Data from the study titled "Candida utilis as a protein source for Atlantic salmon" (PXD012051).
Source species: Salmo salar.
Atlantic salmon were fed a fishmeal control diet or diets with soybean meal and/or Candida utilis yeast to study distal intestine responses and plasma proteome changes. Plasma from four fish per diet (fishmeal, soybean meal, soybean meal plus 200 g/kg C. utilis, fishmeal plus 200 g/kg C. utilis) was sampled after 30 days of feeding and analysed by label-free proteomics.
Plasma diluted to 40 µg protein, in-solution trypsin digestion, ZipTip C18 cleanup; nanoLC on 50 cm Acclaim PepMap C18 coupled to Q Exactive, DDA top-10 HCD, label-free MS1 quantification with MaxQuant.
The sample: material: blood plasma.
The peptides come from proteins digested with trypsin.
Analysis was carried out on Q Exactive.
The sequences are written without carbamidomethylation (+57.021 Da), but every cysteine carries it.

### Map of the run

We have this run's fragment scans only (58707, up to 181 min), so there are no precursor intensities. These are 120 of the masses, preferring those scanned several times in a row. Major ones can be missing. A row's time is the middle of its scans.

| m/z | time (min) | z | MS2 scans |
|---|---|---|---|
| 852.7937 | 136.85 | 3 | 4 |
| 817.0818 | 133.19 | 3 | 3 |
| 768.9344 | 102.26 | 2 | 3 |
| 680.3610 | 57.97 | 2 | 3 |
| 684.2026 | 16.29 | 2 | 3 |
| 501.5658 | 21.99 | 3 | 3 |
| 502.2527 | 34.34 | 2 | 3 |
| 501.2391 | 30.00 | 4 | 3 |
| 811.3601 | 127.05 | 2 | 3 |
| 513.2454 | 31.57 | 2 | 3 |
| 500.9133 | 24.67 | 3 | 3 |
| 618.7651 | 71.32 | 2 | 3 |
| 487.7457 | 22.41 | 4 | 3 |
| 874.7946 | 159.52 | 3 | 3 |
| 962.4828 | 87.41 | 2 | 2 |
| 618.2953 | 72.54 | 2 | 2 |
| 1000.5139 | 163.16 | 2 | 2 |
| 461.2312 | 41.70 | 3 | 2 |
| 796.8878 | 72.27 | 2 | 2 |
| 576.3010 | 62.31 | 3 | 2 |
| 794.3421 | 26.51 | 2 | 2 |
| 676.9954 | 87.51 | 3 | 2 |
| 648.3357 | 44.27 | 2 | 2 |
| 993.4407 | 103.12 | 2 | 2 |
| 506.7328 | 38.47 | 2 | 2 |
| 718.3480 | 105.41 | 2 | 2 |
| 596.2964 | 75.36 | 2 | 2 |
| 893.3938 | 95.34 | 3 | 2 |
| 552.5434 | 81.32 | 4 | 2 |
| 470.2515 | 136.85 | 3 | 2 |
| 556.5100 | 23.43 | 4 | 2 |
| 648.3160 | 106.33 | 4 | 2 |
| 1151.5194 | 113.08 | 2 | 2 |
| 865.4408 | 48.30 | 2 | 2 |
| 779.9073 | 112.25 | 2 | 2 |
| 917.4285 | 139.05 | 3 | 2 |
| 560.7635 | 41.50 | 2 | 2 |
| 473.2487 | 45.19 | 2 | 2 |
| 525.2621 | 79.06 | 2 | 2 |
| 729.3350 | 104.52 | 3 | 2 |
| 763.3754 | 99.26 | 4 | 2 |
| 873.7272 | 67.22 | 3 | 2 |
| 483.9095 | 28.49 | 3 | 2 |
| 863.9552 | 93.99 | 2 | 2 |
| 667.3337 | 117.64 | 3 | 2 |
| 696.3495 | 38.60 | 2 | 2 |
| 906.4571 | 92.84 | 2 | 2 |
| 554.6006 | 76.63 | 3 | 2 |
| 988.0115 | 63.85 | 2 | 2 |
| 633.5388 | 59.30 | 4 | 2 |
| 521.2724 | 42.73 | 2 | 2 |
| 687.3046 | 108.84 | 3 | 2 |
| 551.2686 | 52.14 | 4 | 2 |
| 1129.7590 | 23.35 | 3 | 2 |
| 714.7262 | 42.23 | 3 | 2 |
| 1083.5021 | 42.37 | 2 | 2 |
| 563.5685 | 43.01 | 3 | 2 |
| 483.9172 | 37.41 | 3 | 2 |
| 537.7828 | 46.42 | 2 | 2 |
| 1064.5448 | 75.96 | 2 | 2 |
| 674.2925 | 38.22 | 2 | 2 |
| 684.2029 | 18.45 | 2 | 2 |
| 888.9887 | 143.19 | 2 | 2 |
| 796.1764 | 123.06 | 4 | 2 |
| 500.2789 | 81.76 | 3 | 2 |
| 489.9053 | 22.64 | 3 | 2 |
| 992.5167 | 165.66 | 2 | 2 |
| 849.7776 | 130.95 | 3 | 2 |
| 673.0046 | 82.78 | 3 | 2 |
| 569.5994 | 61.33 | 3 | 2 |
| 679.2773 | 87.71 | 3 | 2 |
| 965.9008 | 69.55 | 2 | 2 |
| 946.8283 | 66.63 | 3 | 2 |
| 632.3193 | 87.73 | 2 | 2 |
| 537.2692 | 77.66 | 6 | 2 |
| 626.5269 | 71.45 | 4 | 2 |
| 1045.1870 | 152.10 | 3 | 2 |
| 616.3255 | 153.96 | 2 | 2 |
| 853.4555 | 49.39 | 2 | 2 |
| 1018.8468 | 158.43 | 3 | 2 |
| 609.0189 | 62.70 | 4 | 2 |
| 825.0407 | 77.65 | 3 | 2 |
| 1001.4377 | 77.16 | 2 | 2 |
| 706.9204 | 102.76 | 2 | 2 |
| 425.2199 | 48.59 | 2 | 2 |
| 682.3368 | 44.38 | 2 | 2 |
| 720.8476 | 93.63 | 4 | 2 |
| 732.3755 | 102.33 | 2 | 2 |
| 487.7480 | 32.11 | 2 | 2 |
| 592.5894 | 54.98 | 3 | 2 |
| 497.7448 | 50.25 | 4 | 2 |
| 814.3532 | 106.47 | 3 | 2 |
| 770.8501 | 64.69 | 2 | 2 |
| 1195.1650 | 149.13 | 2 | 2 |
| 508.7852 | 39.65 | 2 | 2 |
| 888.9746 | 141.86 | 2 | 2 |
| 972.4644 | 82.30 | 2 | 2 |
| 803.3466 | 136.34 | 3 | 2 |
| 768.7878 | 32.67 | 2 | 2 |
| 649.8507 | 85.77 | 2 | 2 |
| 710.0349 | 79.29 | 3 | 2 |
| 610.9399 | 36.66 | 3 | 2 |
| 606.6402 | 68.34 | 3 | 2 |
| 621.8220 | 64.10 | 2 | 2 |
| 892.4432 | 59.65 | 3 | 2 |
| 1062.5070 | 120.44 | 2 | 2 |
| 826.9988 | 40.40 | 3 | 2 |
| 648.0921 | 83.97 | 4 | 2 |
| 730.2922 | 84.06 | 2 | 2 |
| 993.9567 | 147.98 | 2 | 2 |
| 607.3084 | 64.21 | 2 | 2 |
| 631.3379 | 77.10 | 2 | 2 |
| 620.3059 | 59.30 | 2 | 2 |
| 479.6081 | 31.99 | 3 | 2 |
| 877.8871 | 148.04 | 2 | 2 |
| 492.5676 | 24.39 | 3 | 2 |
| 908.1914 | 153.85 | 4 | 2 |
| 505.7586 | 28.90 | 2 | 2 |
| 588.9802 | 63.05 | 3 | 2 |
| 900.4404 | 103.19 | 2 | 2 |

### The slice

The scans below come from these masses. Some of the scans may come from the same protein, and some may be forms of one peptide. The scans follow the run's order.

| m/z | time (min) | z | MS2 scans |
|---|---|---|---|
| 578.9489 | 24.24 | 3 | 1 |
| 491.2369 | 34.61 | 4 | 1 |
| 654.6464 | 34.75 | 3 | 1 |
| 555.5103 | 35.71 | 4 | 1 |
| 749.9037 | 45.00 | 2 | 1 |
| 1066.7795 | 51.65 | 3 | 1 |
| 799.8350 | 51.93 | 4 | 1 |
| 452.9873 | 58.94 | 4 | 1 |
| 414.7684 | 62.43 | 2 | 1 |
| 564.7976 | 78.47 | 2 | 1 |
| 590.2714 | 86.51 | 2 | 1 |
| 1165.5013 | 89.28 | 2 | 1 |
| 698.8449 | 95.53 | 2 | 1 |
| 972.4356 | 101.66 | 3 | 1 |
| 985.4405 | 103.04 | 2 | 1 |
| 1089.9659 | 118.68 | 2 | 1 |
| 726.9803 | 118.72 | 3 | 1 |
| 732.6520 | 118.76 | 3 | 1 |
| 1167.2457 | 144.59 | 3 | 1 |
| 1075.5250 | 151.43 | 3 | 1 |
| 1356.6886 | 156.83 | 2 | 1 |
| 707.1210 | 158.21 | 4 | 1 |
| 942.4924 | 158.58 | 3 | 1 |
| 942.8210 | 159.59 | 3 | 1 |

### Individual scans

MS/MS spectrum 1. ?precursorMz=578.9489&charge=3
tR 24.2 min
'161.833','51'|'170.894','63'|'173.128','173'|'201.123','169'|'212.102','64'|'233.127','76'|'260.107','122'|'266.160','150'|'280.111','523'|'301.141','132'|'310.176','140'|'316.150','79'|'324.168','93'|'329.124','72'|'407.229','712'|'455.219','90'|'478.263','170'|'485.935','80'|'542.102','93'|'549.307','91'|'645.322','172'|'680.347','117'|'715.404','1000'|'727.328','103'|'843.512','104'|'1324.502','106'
Fragment assignments:
310.176: y2
407.229: y3
478.263: y4
549.307: y5
680.347: y6
645.322: y11++
260.107: b2
329.124: b3-H2O
455.219: b8-H2O++
324.168: internal SVH
Putative IDs:
* VCSVHKDTQMAAPYK (99%)

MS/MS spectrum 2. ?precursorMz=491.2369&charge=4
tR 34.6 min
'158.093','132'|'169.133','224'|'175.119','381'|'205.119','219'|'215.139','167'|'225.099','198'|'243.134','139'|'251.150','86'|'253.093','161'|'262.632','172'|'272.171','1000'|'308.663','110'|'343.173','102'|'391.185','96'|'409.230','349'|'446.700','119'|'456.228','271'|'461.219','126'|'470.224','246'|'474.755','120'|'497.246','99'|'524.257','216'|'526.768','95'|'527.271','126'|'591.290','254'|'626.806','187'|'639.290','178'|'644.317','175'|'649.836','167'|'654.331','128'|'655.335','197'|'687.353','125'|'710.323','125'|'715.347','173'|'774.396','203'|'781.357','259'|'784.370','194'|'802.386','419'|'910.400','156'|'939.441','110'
Fragment assignments:
175.119: y1
272.171: y2
409.230: y3
205.119: y3++
524.257: y4
262.632: y4++
639.290: y5
710.323: y6
781.357: y7
391.185: y7++
910.400: y8
343.173: b3
497.246: b5
644.317: b6
715.347: b7
802.386: b8
939.441: b9
470.224: b9++
526.768: b10++
591.290: b11++
626.806: b12++
158.093: y1-NH3
446.700: y8-H2O++
784.370: b8-H2O
461.219: b9-H2O++
687.353: a7
215.139: internal LE-CO
225.099: internal SH
243.134: internal LE
251.150: internal HL
253.093: internal DH
Putative IDs:
* ADRPGFASHLEAADDHPR (99%)

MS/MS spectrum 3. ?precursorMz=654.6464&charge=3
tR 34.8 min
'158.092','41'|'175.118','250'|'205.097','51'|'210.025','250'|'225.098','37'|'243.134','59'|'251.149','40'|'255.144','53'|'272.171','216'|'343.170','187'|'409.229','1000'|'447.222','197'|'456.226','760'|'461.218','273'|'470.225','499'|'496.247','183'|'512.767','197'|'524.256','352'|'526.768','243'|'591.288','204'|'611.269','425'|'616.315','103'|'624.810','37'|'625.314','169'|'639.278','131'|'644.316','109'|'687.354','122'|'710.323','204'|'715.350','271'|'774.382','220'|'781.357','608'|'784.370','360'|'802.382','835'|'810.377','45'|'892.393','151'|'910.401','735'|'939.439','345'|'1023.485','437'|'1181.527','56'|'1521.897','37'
The same neutral mass as scan 2, at another charge and at about the same time. Recurring here: that scan's y1, y2, y3, y4, y5, y6, y7 and y8.
Fragment assignments:
175.118: y1
272.171: y2
409.229: y3
524.256: y4
639.278: y5
710.323: y6
781.357: y7
910.401: y8
1023.485: y9
810.377: y15++
343.170: b3
644.316: b6
715.350: b7
802.382: b8
939.439: b9
470.225: b9++
526.768: b10++
591.288: b11++
158.092: y1-NH3
255.144: y2-NH3
892.393: y8-H2O
784.370: b8-H2O
461.218: b9-H2O++
616.315: a6
687.354: a7
774.382: a8
205.097: internal GF
225.098: internal SH
243.134: internal LE
251.149: internal HL
Putative IDs:
* ADRPGFASHLEAADDHPR (99%)

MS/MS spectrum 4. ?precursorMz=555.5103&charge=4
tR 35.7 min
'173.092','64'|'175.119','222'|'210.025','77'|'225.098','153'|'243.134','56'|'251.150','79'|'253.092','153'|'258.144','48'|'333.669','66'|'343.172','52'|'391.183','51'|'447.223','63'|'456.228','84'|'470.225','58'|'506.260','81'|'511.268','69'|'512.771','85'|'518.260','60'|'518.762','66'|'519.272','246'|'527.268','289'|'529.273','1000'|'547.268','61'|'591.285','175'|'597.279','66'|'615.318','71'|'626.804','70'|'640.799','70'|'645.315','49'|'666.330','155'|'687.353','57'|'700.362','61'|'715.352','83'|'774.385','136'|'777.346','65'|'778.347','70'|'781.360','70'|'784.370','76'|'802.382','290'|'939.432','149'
Compared with scan 2, the neutral mass is about 257.09 Da heavier. The peaks in common include that scan's b3, b7, b8, b9, b9++, b11++ and b12++. Moved by the same mass, divided by the ion's charge: that scan's y2 to 529.273 (y4 here), y3 to 666.330 (y5 here), y3++ to 333.669 (y5++ here), y4 to 781.360 (y6 here), y4++ to 391.183 (y6++ here).
Fragment assignments:
529.273: y4
666.330: y5
333.669: y5++
781.360: y6
391.183: y6++
640.799: y11++
343.172: b3
715.352: b7
802.382: b8
939.432: b9
470.225: b9++
591.285: b11++
626.804: b12++
777.346: b15++
511.268: y4-H2O
784.370: b8-H2O
518.260: b10-NH3++
687.353: a7
774.385: a8
225.098: internal SH
243.134: internal LE
251.150: internal HL
253.092: internal DH
597.279: internal PGFASH
518.762: b10-NH3++ iso1
Putative IDs:
* ADRPGFASHLEAADDHPRQE (90%)

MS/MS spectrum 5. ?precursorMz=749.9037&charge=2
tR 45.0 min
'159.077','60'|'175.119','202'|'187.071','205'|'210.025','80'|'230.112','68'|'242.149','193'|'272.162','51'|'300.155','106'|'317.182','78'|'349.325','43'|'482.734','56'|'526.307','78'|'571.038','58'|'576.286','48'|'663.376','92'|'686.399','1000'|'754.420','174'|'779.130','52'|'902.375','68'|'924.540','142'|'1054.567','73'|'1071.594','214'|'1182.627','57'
Fragment assignments:
526.307: y4
754.420: y6
1071.594: y9
187.071: b2
300.155: b3
1054.567: y9-NH3
1182.627: y10-NH3
159.077: a2
272.162: a3
Putative IDs:
* DALQFAVVEHNKK (99%)

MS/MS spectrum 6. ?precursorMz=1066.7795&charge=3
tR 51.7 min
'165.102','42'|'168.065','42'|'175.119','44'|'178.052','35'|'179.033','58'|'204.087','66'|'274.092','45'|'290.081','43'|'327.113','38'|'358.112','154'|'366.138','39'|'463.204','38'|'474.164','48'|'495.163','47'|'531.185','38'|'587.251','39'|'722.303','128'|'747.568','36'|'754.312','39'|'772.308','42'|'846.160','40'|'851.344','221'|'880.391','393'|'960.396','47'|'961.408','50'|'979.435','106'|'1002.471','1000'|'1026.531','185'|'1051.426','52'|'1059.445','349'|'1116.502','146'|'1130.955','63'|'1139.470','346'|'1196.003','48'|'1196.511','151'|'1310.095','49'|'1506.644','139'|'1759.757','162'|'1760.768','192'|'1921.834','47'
Fragment assignments:
175.119: y1
463.204: y3
722.303: y5
851.344: y6
979.435: y7
1116.502: y8
1506.644: y11
1759.757: y14
880.391: y14++
960.396: y15++
1059.445: y17++
1139.470: y18++
1196.003: y19++
1130.955: y18-NH3++
290.081: internal CE
474.164: internal PSCE
1196.511: y19++ iso1
1760.768: y14 iso1
Putative IDs:
* FQGPSCEICPTCPGVCTEHKECVQCR isolated at M+2 (90%)

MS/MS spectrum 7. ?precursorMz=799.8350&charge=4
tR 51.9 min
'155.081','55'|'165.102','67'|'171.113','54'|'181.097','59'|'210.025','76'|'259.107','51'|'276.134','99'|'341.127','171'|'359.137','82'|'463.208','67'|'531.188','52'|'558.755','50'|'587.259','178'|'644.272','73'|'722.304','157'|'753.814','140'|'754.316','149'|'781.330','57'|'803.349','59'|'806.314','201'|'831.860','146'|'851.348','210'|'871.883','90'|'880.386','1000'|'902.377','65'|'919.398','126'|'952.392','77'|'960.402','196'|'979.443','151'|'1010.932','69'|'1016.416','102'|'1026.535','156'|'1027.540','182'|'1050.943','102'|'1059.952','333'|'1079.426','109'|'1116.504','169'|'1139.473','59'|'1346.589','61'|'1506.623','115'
Fragment assignments:
463.208: y3
722.304: y5
851.348: y6
979.443: y7
1116.504: y8
558.755: y8++
1346.589: y10
1506.623: y11
753.814: y11++
803.349: y12++
831.860: y13++
880.386: y14++
587.259: y14+++
960.402: y15++
1010.932: y16++
1139.473: y18++
276.134: b2
806.314: b7
919.398: b8
1079.426: b9
1050.943: y17-NH3++
259.107: b2-NH3
902.377: b8-NH3
155.081: internal GP
341.127: internal CPT-H2O
359.137: internal CPT
644.272: internal PGVCTE
754.316: y11++ iso1
Putative IDs:
* FQGPSCEICPTCPGVCTEHKECVQCR (99%)

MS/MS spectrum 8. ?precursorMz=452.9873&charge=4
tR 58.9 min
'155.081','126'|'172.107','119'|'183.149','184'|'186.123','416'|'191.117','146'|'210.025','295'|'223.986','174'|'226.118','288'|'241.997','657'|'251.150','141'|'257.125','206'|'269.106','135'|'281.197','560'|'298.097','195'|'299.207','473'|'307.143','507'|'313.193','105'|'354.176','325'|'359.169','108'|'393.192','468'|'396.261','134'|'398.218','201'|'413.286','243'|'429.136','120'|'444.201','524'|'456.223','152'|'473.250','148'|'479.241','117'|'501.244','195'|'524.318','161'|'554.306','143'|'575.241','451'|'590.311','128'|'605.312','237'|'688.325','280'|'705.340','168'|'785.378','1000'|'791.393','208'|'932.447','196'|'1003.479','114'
Fragment assignments:
307.143: y2
444.201: y3
575.241: y4
688.325: y5
785.378: y6
393.192: y6++
932.447: y7
1003.479: y8
186.123: b2
299.207: b3
396.261: b4
524.318: b5
281.197: b3-H2O
155.081: internal PG
226.118: internal PQ
257.125: internal GQA
269.106: internal MH
298.097: internal HC
354.176: internal PGQA
429.136: internal MHC
479.241: internal PLMH
501.244: internal PGQAF
Putative IDs:
* GKLPQPGQAFPLMHCK (99%)

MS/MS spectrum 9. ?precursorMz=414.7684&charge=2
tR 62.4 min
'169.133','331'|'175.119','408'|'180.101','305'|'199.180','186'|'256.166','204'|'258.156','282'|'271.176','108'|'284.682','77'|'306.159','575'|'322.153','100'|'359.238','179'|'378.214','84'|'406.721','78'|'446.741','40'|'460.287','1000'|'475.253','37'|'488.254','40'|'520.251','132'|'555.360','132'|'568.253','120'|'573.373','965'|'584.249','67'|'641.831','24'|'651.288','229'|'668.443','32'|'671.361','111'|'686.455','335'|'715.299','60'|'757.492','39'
Fragment assignments:
175.119: y1
359.238: y3
460.287: y4
573.373: y5
686.455: y6
757.492: y7
256.166: b3
271.176: y2-NH3
555.360: y5-H2O
668.443: y6-H2O
Putative IDs:
* AALITALR (50%)
* AALLTALR (50%)
I/L variants: identical fragment masses.

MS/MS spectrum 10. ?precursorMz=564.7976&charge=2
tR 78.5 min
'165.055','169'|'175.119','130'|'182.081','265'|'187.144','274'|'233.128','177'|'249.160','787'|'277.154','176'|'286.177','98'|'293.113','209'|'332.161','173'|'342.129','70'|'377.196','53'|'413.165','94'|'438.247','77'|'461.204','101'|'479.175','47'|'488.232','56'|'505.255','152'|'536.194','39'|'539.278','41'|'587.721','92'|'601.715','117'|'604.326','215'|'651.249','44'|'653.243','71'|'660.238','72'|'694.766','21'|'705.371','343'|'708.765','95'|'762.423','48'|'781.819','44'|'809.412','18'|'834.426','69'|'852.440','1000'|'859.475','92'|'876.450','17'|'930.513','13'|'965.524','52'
Fragment assignments:
175.119: y1
377.196: y3
505.255: y4
604.326: y5
705.371: y6
852.440: y7
965.524: y8
277.154: b2
488.232: y4-NH3
834.426: y7-H2O
249.160: a2
Putative IDs:
* YIFTVQMAR (99%)

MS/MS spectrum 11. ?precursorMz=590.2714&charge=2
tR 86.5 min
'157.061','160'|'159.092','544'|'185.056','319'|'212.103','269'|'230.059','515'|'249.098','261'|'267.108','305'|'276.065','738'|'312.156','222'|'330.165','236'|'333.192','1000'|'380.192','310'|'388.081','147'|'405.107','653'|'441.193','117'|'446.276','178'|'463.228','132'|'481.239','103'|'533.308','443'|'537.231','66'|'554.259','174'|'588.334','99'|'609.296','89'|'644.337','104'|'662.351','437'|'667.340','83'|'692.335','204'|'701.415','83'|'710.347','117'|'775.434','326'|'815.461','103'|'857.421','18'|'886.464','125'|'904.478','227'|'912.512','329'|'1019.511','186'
Fragment assignments:
333.192: y2
446.276: y3
533.308: y4
662.351: y5
775.434: y6
904.478: y7
1019.511: y8
276.065: b2
405.107: b3
644.337: y5-H2O
886.464: y7-H2O
312.156: internal LES-H2O
330.165: internal LES
159.092: imm. W
Putative IDs:
* CDELESLWK (99%)
Another precursor seems to contribute: EHITQTFPNINDLVK (3+), giving b2 267.108, b3 380.192, b4 481.239, y5 588.334, b5 609.296, y6 701.415, b6 710.347, y7 815.461, y8 912.512

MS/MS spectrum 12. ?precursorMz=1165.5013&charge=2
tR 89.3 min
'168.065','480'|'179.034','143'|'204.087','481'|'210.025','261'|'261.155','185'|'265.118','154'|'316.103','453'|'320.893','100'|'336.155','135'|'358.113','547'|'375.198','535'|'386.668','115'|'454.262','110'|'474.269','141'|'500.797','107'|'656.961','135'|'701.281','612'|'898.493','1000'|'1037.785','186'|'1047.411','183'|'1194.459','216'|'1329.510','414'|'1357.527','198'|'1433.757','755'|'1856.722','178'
Fragment assignments:
261.155: y2
375.198: y3
474.269: y4
701.281: b6
1194.459: b9
1357.527: b10
336.155: internal TYA
Putative IDs:
* ERDANDCWFYYTYAVNNK isolated at M+1 (90%)

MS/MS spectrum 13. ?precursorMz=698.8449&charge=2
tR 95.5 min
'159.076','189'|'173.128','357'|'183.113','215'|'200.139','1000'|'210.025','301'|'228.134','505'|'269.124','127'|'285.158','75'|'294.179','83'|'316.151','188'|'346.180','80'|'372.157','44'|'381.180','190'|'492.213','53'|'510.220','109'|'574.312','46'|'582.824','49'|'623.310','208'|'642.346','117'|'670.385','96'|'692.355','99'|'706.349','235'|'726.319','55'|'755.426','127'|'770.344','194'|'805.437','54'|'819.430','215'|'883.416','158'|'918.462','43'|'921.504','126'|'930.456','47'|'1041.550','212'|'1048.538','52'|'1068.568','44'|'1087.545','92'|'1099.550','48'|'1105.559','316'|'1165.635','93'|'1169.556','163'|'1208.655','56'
Fragment assignments:
381.180: y3
510.220: y4
623.310: y5
770.344: y6
883.416: y7
1169.556: y10
228.134: b2
285.158: b3
492.213: y4-H2O
706.349: y6-CH4SO
819.430: y7-CH4SO
1048.538: y9-CH4SO
1105.559: y10-CH4SO
1099.550: b10-CH4SO
200.139: a2
159.076: internal GT
Putative IDs:
* NLGTQLM[Oxidation]LEM[Oxidation]SK (99%)

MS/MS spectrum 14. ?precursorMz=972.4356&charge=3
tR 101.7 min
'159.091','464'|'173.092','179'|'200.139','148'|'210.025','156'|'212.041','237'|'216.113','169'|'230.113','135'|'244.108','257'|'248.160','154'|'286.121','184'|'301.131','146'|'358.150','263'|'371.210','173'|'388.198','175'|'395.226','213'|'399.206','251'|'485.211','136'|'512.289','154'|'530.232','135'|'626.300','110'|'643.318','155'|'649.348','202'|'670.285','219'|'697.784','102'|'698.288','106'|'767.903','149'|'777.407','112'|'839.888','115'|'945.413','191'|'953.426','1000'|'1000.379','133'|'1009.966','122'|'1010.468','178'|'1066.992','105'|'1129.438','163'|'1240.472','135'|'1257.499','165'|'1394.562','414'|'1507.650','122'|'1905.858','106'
Fragment assignments: none
Putative IDs: none found

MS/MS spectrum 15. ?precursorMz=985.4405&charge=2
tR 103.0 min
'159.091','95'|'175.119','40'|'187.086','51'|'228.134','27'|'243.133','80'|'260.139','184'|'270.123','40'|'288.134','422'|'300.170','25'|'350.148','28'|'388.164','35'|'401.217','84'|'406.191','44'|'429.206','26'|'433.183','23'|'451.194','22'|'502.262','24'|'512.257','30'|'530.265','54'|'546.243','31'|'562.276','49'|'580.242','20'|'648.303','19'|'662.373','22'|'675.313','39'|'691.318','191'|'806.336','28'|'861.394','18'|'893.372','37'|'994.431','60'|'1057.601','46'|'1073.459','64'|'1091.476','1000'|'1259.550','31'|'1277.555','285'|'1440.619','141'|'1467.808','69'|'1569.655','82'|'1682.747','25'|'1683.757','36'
Fragment assignments:
175.119: y1
562.276: y4
691.318: y5
893.372: y7
994.431: y8
1091.476: y9
546.243: y9++
1277.555: y10
1440.619: y11
1569.655: y12
1682.747: y13
288.134: b2
401.217: b3
530.265: b4
1073.459: y9-H2O
1259.550: y10-H2O
270.123: b2-H2O
675.313: b5-H2O
861.394: b6-H2O
260.139: a2
502.262: a4
228.134: internal NI
243.133: internal IE
300.170: internal WI
350.148: internal YW
388.164: internal CNI
159.091: imm. W
1683.757: y13 iso1
Putative IDs:
* TWIEYWPTSDECNIR (99%)

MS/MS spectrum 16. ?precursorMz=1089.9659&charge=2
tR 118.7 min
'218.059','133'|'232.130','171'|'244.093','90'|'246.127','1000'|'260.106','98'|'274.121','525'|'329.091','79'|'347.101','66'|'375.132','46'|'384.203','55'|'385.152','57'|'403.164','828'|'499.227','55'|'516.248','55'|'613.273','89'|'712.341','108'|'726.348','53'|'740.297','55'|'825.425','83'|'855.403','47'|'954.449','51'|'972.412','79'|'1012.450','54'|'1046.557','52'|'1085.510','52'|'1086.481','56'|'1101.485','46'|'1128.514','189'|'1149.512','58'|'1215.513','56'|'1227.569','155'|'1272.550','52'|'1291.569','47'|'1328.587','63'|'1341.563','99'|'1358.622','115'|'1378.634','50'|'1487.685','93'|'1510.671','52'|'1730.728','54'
Fragment assignments:
232.130: y2
274.121: b2
403.164: b3
516.248: b4
1128.514: b9
1227.569: b10
1358.622: b11
375.132: y3-NH3
385.152: b3-H2O
246.127: a2
218.059: internal GC
244.093: internal EN
260.106: internal CV
329.091: internal EGC-H2O
347.101: internal EGC
384.203: internal FVH
499.227: internal DFVH
Putative IDs:
* CLEINDFVHVMENEGCVN (99%)

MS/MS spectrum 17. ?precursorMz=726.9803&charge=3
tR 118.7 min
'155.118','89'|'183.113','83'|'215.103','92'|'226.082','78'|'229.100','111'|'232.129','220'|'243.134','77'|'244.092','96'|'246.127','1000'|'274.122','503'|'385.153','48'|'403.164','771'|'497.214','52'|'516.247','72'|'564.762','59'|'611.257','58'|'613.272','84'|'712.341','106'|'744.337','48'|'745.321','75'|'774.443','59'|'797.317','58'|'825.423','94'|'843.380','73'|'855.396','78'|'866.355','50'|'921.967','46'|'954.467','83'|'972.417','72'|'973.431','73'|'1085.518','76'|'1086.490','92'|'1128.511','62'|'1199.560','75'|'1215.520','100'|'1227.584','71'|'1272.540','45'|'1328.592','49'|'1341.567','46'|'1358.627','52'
The same neutral mass as scan 16, at another charge and at about the same time. The peaks in common include that scan's b2, b3, b4, b9, b10, b11 and y2.
Fragment assignments:
232.129: y2
274.122: b2
403.164: b3
516.247: b4
745.321: b6
1128.511: b9
564.762: b9++
1227.584: b10
1358.627: b11
744.337: b12++
215.103: y2-NH3
385.153: b3-H2O
613.272: b5-NH3
246.127: a2
226.082: internal EN-H2O
243.134: internal LE
244.092: internal EN
497.214: internal HVME
Putative IDs:
* CLEINDFVHVMENEGCVN (99%)

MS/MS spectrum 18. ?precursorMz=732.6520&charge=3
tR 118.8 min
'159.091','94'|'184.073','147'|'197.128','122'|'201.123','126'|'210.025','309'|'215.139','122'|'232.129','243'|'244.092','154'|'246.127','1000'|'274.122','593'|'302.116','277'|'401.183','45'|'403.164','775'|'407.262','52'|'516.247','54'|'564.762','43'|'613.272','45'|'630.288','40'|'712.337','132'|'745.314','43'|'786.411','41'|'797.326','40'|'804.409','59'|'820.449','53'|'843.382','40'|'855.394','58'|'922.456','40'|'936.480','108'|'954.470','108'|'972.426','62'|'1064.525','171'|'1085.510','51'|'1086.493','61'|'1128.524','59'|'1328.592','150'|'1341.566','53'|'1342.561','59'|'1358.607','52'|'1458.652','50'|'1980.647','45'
Fragment assignments:
232.129: y2
274.122: b2
403.164: b3
516.247: b4
630.288: b5
745.314: b6
1128.524: b9
564.762: b9++
613.272: b5-NH3
246.127: a2
244.092: internal EN
Putative IDs:
* CLEINDFVHVM[Oxidation]ENEGCVN isolated at M+1 (80%)

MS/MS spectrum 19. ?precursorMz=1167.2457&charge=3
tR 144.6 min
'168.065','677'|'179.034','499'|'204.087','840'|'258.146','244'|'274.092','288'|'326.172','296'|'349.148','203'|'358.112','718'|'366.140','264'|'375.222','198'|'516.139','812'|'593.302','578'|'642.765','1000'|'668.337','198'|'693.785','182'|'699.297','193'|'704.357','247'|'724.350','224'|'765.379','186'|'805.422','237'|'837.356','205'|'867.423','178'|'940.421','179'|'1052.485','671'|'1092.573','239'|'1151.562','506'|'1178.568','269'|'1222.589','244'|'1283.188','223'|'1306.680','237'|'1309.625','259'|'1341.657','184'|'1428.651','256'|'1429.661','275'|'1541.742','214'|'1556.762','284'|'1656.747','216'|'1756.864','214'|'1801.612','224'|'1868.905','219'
Fragment assignments:
1178.568: y10
1341.657: y11
1428.651: y12
1541.742: y13
1656.747: y14
1868.905: y16
704.357: b6
867.423: b7
1429.661: y12 iso1
Putative IDs:
* FKLAEDYPIDLYYLVDLSYSMKDDLENVK (90%)

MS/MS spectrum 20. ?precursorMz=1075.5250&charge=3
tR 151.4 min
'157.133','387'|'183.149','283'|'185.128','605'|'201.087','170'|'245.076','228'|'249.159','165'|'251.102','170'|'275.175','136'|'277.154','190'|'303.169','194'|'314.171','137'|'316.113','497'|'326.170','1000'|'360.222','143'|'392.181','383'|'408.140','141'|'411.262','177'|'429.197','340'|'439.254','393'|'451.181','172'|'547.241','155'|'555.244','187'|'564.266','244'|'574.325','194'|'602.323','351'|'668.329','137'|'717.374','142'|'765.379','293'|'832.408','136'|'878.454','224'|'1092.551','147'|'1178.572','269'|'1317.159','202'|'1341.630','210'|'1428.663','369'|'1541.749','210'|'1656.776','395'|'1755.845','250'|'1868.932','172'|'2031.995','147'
Relative to scan 19, the neutral mass is about 275.16 Da lighter. Shared peaks include that scan's y10, y11, y12, y13, y14 and y16. Moved by the same mass: scan 19's b6 to 429.197 (b4 here).
Fragment assignments:
360.222: y3
717.374: y6
832.408: y7
1178.572: y10
1341.630: y11
1428.663: y12
1541.749: y13
1656.776: y14
1755.845: y15
1868.932: y16
2031.995: y17
1317.159: y22++
185.128: b2
314.171: b3
429.197: b4
157.133: a2
316.113: internal AED
326.170: internal PID
392.181: internal DLY
408.140: internal EDY
439.254: internal PIDL
555.244: internal DLYY
765.379: internal PIDLYY
Putative IDs:
* LAEDYPIDLYYLVDLSYSMKDDLENVK (99%)

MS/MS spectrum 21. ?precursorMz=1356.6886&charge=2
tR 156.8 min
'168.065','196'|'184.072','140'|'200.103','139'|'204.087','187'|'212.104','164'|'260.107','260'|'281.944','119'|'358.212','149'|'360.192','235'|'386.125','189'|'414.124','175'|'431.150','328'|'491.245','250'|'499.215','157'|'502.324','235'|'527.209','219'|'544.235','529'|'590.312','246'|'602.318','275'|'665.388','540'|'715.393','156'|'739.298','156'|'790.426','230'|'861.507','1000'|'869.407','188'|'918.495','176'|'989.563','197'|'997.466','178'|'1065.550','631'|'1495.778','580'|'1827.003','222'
Fragment assignments:
502.324: y4
665.388: y5
861.507: y7
989.563: y8
1495.778: y12
431.150: b4
544.235: b5
414.124: b4-NH3
527.209: b5-NH3
869.407: b8-NH3
360.192: internal PVY
602.318: internal PVYLE
Putative IDs:
* SDNNIQTIFAITEEFQPVYLELK (90%)

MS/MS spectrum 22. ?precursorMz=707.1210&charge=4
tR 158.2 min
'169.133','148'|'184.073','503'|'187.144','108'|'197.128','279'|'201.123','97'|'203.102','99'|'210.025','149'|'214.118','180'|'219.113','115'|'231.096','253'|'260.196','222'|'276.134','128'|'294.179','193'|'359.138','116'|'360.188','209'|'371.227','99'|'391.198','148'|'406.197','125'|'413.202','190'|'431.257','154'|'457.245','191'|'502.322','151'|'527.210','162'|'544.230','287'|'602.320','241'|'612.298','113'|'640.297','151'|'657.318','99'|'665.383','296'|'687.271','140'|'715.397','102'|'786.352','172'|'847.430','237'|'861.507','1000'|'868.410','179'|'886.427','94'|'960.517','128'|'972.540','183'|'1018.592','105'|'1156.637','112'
Against scan 21, the neutral mass is about 113.09 Da heavier. Shared peaks include scan 21's y4, y5 and y7. Shifted by that mass: that scan's b4 to 544.230 (b5 here), b5 to 657.318 (b6 here).
Fragment assignments:
260.196: y2
502.322: y4
665.383: y5
861.507: y7
431.257: y7++
201.123: b2
544.230: b5
657.318: b6
886.427: b8
371.227: y3-H2O
972.540: y8-NH3
527.210: b5-NH3
640.297: b6-NH3
868.410: b8-H2O
169.133: internal PV-CO
197.128: internal PV
203.102: internal TE-CO
219.113: internal FA
231.096: internal TE
276.134: internal FQ
360.188: internal PVY
406.197: internal YLE
602.320: internal PVYLE
715.397: internal PVYLEL
Putative IDs:
* LSDNNIQTIFAITEEFQPVYLELK (90%)

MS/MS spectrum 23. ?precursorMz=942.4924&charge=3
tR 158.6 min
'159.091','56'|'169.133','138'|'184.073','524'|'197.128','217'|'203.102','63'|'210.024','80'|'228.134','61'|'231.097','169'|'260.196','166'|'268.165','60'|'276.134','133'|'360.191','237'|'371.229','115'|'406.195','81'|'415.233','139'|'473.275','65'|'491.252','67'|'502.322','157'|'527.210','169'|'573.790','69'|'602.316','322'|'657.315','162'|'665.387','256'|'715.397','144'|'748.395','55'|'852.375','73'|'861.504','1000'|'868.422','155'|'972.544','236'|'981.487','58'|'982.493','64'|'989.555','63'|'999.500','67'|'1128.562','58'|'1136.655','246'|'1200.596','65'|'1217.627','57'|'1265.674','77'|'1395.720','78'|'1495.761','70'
Same neutral mass as scan 22, at another charge and at about the same time. Recurring here: that scan's b6, y2, y4, y5 and y7.
Fragment assignments:
260.196: y2
502.322: y4
665.387: y5
861.504: y7
989.555: y8
1136.655: y9
1265.674: y10
1495.761: y12
748.395: y12++
657.315: b6
999.500: b9
1217.627: b11
371.229: y3-H2O
972.544: y8-NH3
527.210: b5-NH3
868.422: b8-H2O
981.487: b9-H2O
982.493: b9-NH3
1128.562: b10-H2O
1200.596: b11-NH3
169.133: internal PV-CO
197.128: internal PV
203.102: internal TE-CO
228.134: internal NI
231.097: internal TE
276.134: internal FQ
360.191: internal PVY
406.195: internal YLE
473.275: internal PVYL
602.316: internal PVYLE
715.397: internal PVYLEL
Putative IDs:
* LSDNNIQTIFAITEEFQPVYLELK (90%)

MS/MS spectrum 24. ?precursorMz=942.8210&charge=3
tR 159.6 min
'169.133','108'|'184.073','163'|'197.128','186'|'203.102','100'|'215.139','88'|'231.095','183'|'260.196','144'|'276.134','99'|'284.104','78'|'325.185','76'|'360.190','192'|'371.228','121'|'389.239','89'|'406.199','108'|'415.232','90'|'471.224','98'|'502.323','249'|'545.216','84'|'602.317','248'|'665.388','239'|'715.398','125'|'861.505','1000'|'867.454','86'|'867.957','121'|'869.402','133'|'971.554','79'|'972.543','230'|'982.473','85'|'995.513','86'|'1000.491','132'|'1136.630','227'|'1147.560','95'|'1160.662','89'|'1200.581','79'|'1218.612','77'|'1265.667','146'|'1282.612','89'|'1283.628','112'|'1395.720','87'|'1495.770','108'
Against scan 23, the neutral mass is about 0.99 Da heavier. Shared peaks include scan 23's y2, y4, y5, y7, y9, y10 and y12. Shifted by that mass: scan 23's b9 to 1000.491.
Fragment assignments:
260.196: y2
389.239: y3
502.323: y4
665.388: y5
861.505: y7
1136.630: y9
1265.667: y10
1495.770: y12
545.216: b5
1000.491: b9
1147.560: b10
371.228: y3-H2O
971.554: y8-H2O
972.543: y8-NH3
869.402: b8-H2O
982.473: b9-H2O
1200.581: b11-H2O
169.133: internal PV-CO
197.128: internal PV
203.102: internal TE-CO
215.139: internal TI
231.095: internal TE
276.134: internal FQ
325.185: internal QPV
360.190: internal PVY
406.199: internal YLE
602.317: internal PVYLE
715.398: internal PVYLEL
Putative IDs:
* LSDNN[Deamidated]IQTIFAITEEFQPVYLELK (55%)
* LSDN[Deamidated]NIQTIFAITEEFQPVYLELK (40%)
These differ only in where the modification sits.

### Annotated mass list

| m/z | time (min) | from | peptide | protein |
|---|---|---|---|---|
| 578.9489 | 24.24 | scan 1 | VCSVHKDTQMAAPYK | CYT |
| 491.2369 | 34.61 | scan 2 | ADRPGFASHLEAADDHPR | ITB1 |
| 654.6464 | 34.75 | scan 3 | ADRPGFASHLEAADDHPR | ITB1 |
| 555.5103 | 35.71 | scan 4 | ADRPGFASHLEAADDHPRQE | ITB1 |
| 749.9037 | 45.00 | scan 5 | DALQFAVVEHNKK | CYT |
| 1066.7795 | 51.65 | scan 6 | FQGPSCEICPTCPGVCTEHKECVQCR isolated at M+2 | ITB1 |
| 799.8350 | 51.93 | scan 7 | FQGPSCEICPTCPGVCTEHKECVQCR | ITB1 |
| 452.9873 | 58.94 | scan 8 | GKLPQPGQAFPLMHCK | a variant or close relative of ITB1 |
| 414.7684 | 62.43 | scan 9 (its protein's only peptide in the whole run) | AALITALR (I or L uncertain) | Inhibin beta B chain (A0A1S3P1N4) (rests on one peptide) |
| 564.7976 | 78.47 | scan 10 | YIFTVQMAR | CYT |
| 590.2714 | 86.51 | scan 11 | CDELESLWK | ITB1 |
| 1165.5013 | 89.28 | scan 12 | ERDANDCWFYYTYAVNNK isolated at M+1 | ITB1 |
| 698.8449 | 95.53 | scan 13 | NLGTQLM[Oxidation]LEM[Oxidation]SK | ITB1 |
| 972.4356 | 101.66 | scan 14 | unassigned | - |
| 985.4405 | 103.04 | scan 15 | TWIEYWPTSDECNIR | Complement C3 isoform X1 (A0A1S3L7F1) |
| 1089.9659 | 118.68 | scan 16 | CLEINDFVHVMENEGCVN | Complement C3 isoform X1 (A0A1S3L7F1) |
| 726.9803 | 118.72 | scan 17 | CLEINDFVHVMENEGCVN | Complement C3 isoform X1 (A0A1S3L7F1) |
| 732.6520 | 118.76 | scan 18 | CLEINDFVHVM[Oxidation]ENEGCVN isolated at M+1 (uncertain) | Complement C3 isoform X1 (A0A1S3L7F1), if the peptide is right |
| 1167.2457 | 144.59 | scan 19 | FKLAEDYPIDLYYLVDLSYSMKDDLENVK | ITB1 |
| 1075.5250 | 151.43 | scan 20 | LAEDYPIDLYYLVDLSYSMKDDLENVK | ITB1 |
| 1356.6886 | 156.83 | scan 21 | SDNNIQTIFAITEEFQPVYLELK | ITB1 |
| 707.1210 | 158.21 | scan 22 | LSDNNIQTIFAITEEFQPVYLELK | ITB1 |
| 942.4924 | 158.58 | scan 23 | LSDNNIQTIFAITEEFQPVYLELK | ITB1 |
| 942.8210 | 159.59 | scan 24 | LSDNN[Deamidated]IQTIFAITEEFQPVYLELK (site uncertain) | ITB1 |

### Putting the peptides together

- Scans 1, 5 and 10: 3 peptides of Cystatin (CYT, B5XEA7). These scans cover residues 39-51, 76-84 and 95-109 of its 132 residues.
- Scans 2, 3, 4, 6, 7, 8, 11, 12, 13, 19, 20, 21, 22, 23 and 24: 11 peptides of Integrin beta (ITB1, C0HBK5) or of its close relatives.
- Scans 15, 16 and 17: 2 peptides of Complement C3 isoform X1 (LOC106564830, A0A1S3L7F1). These scans cover residues 1614-1628 and 1635-1652 of its 1652 residues. Scan 18 may belong here too.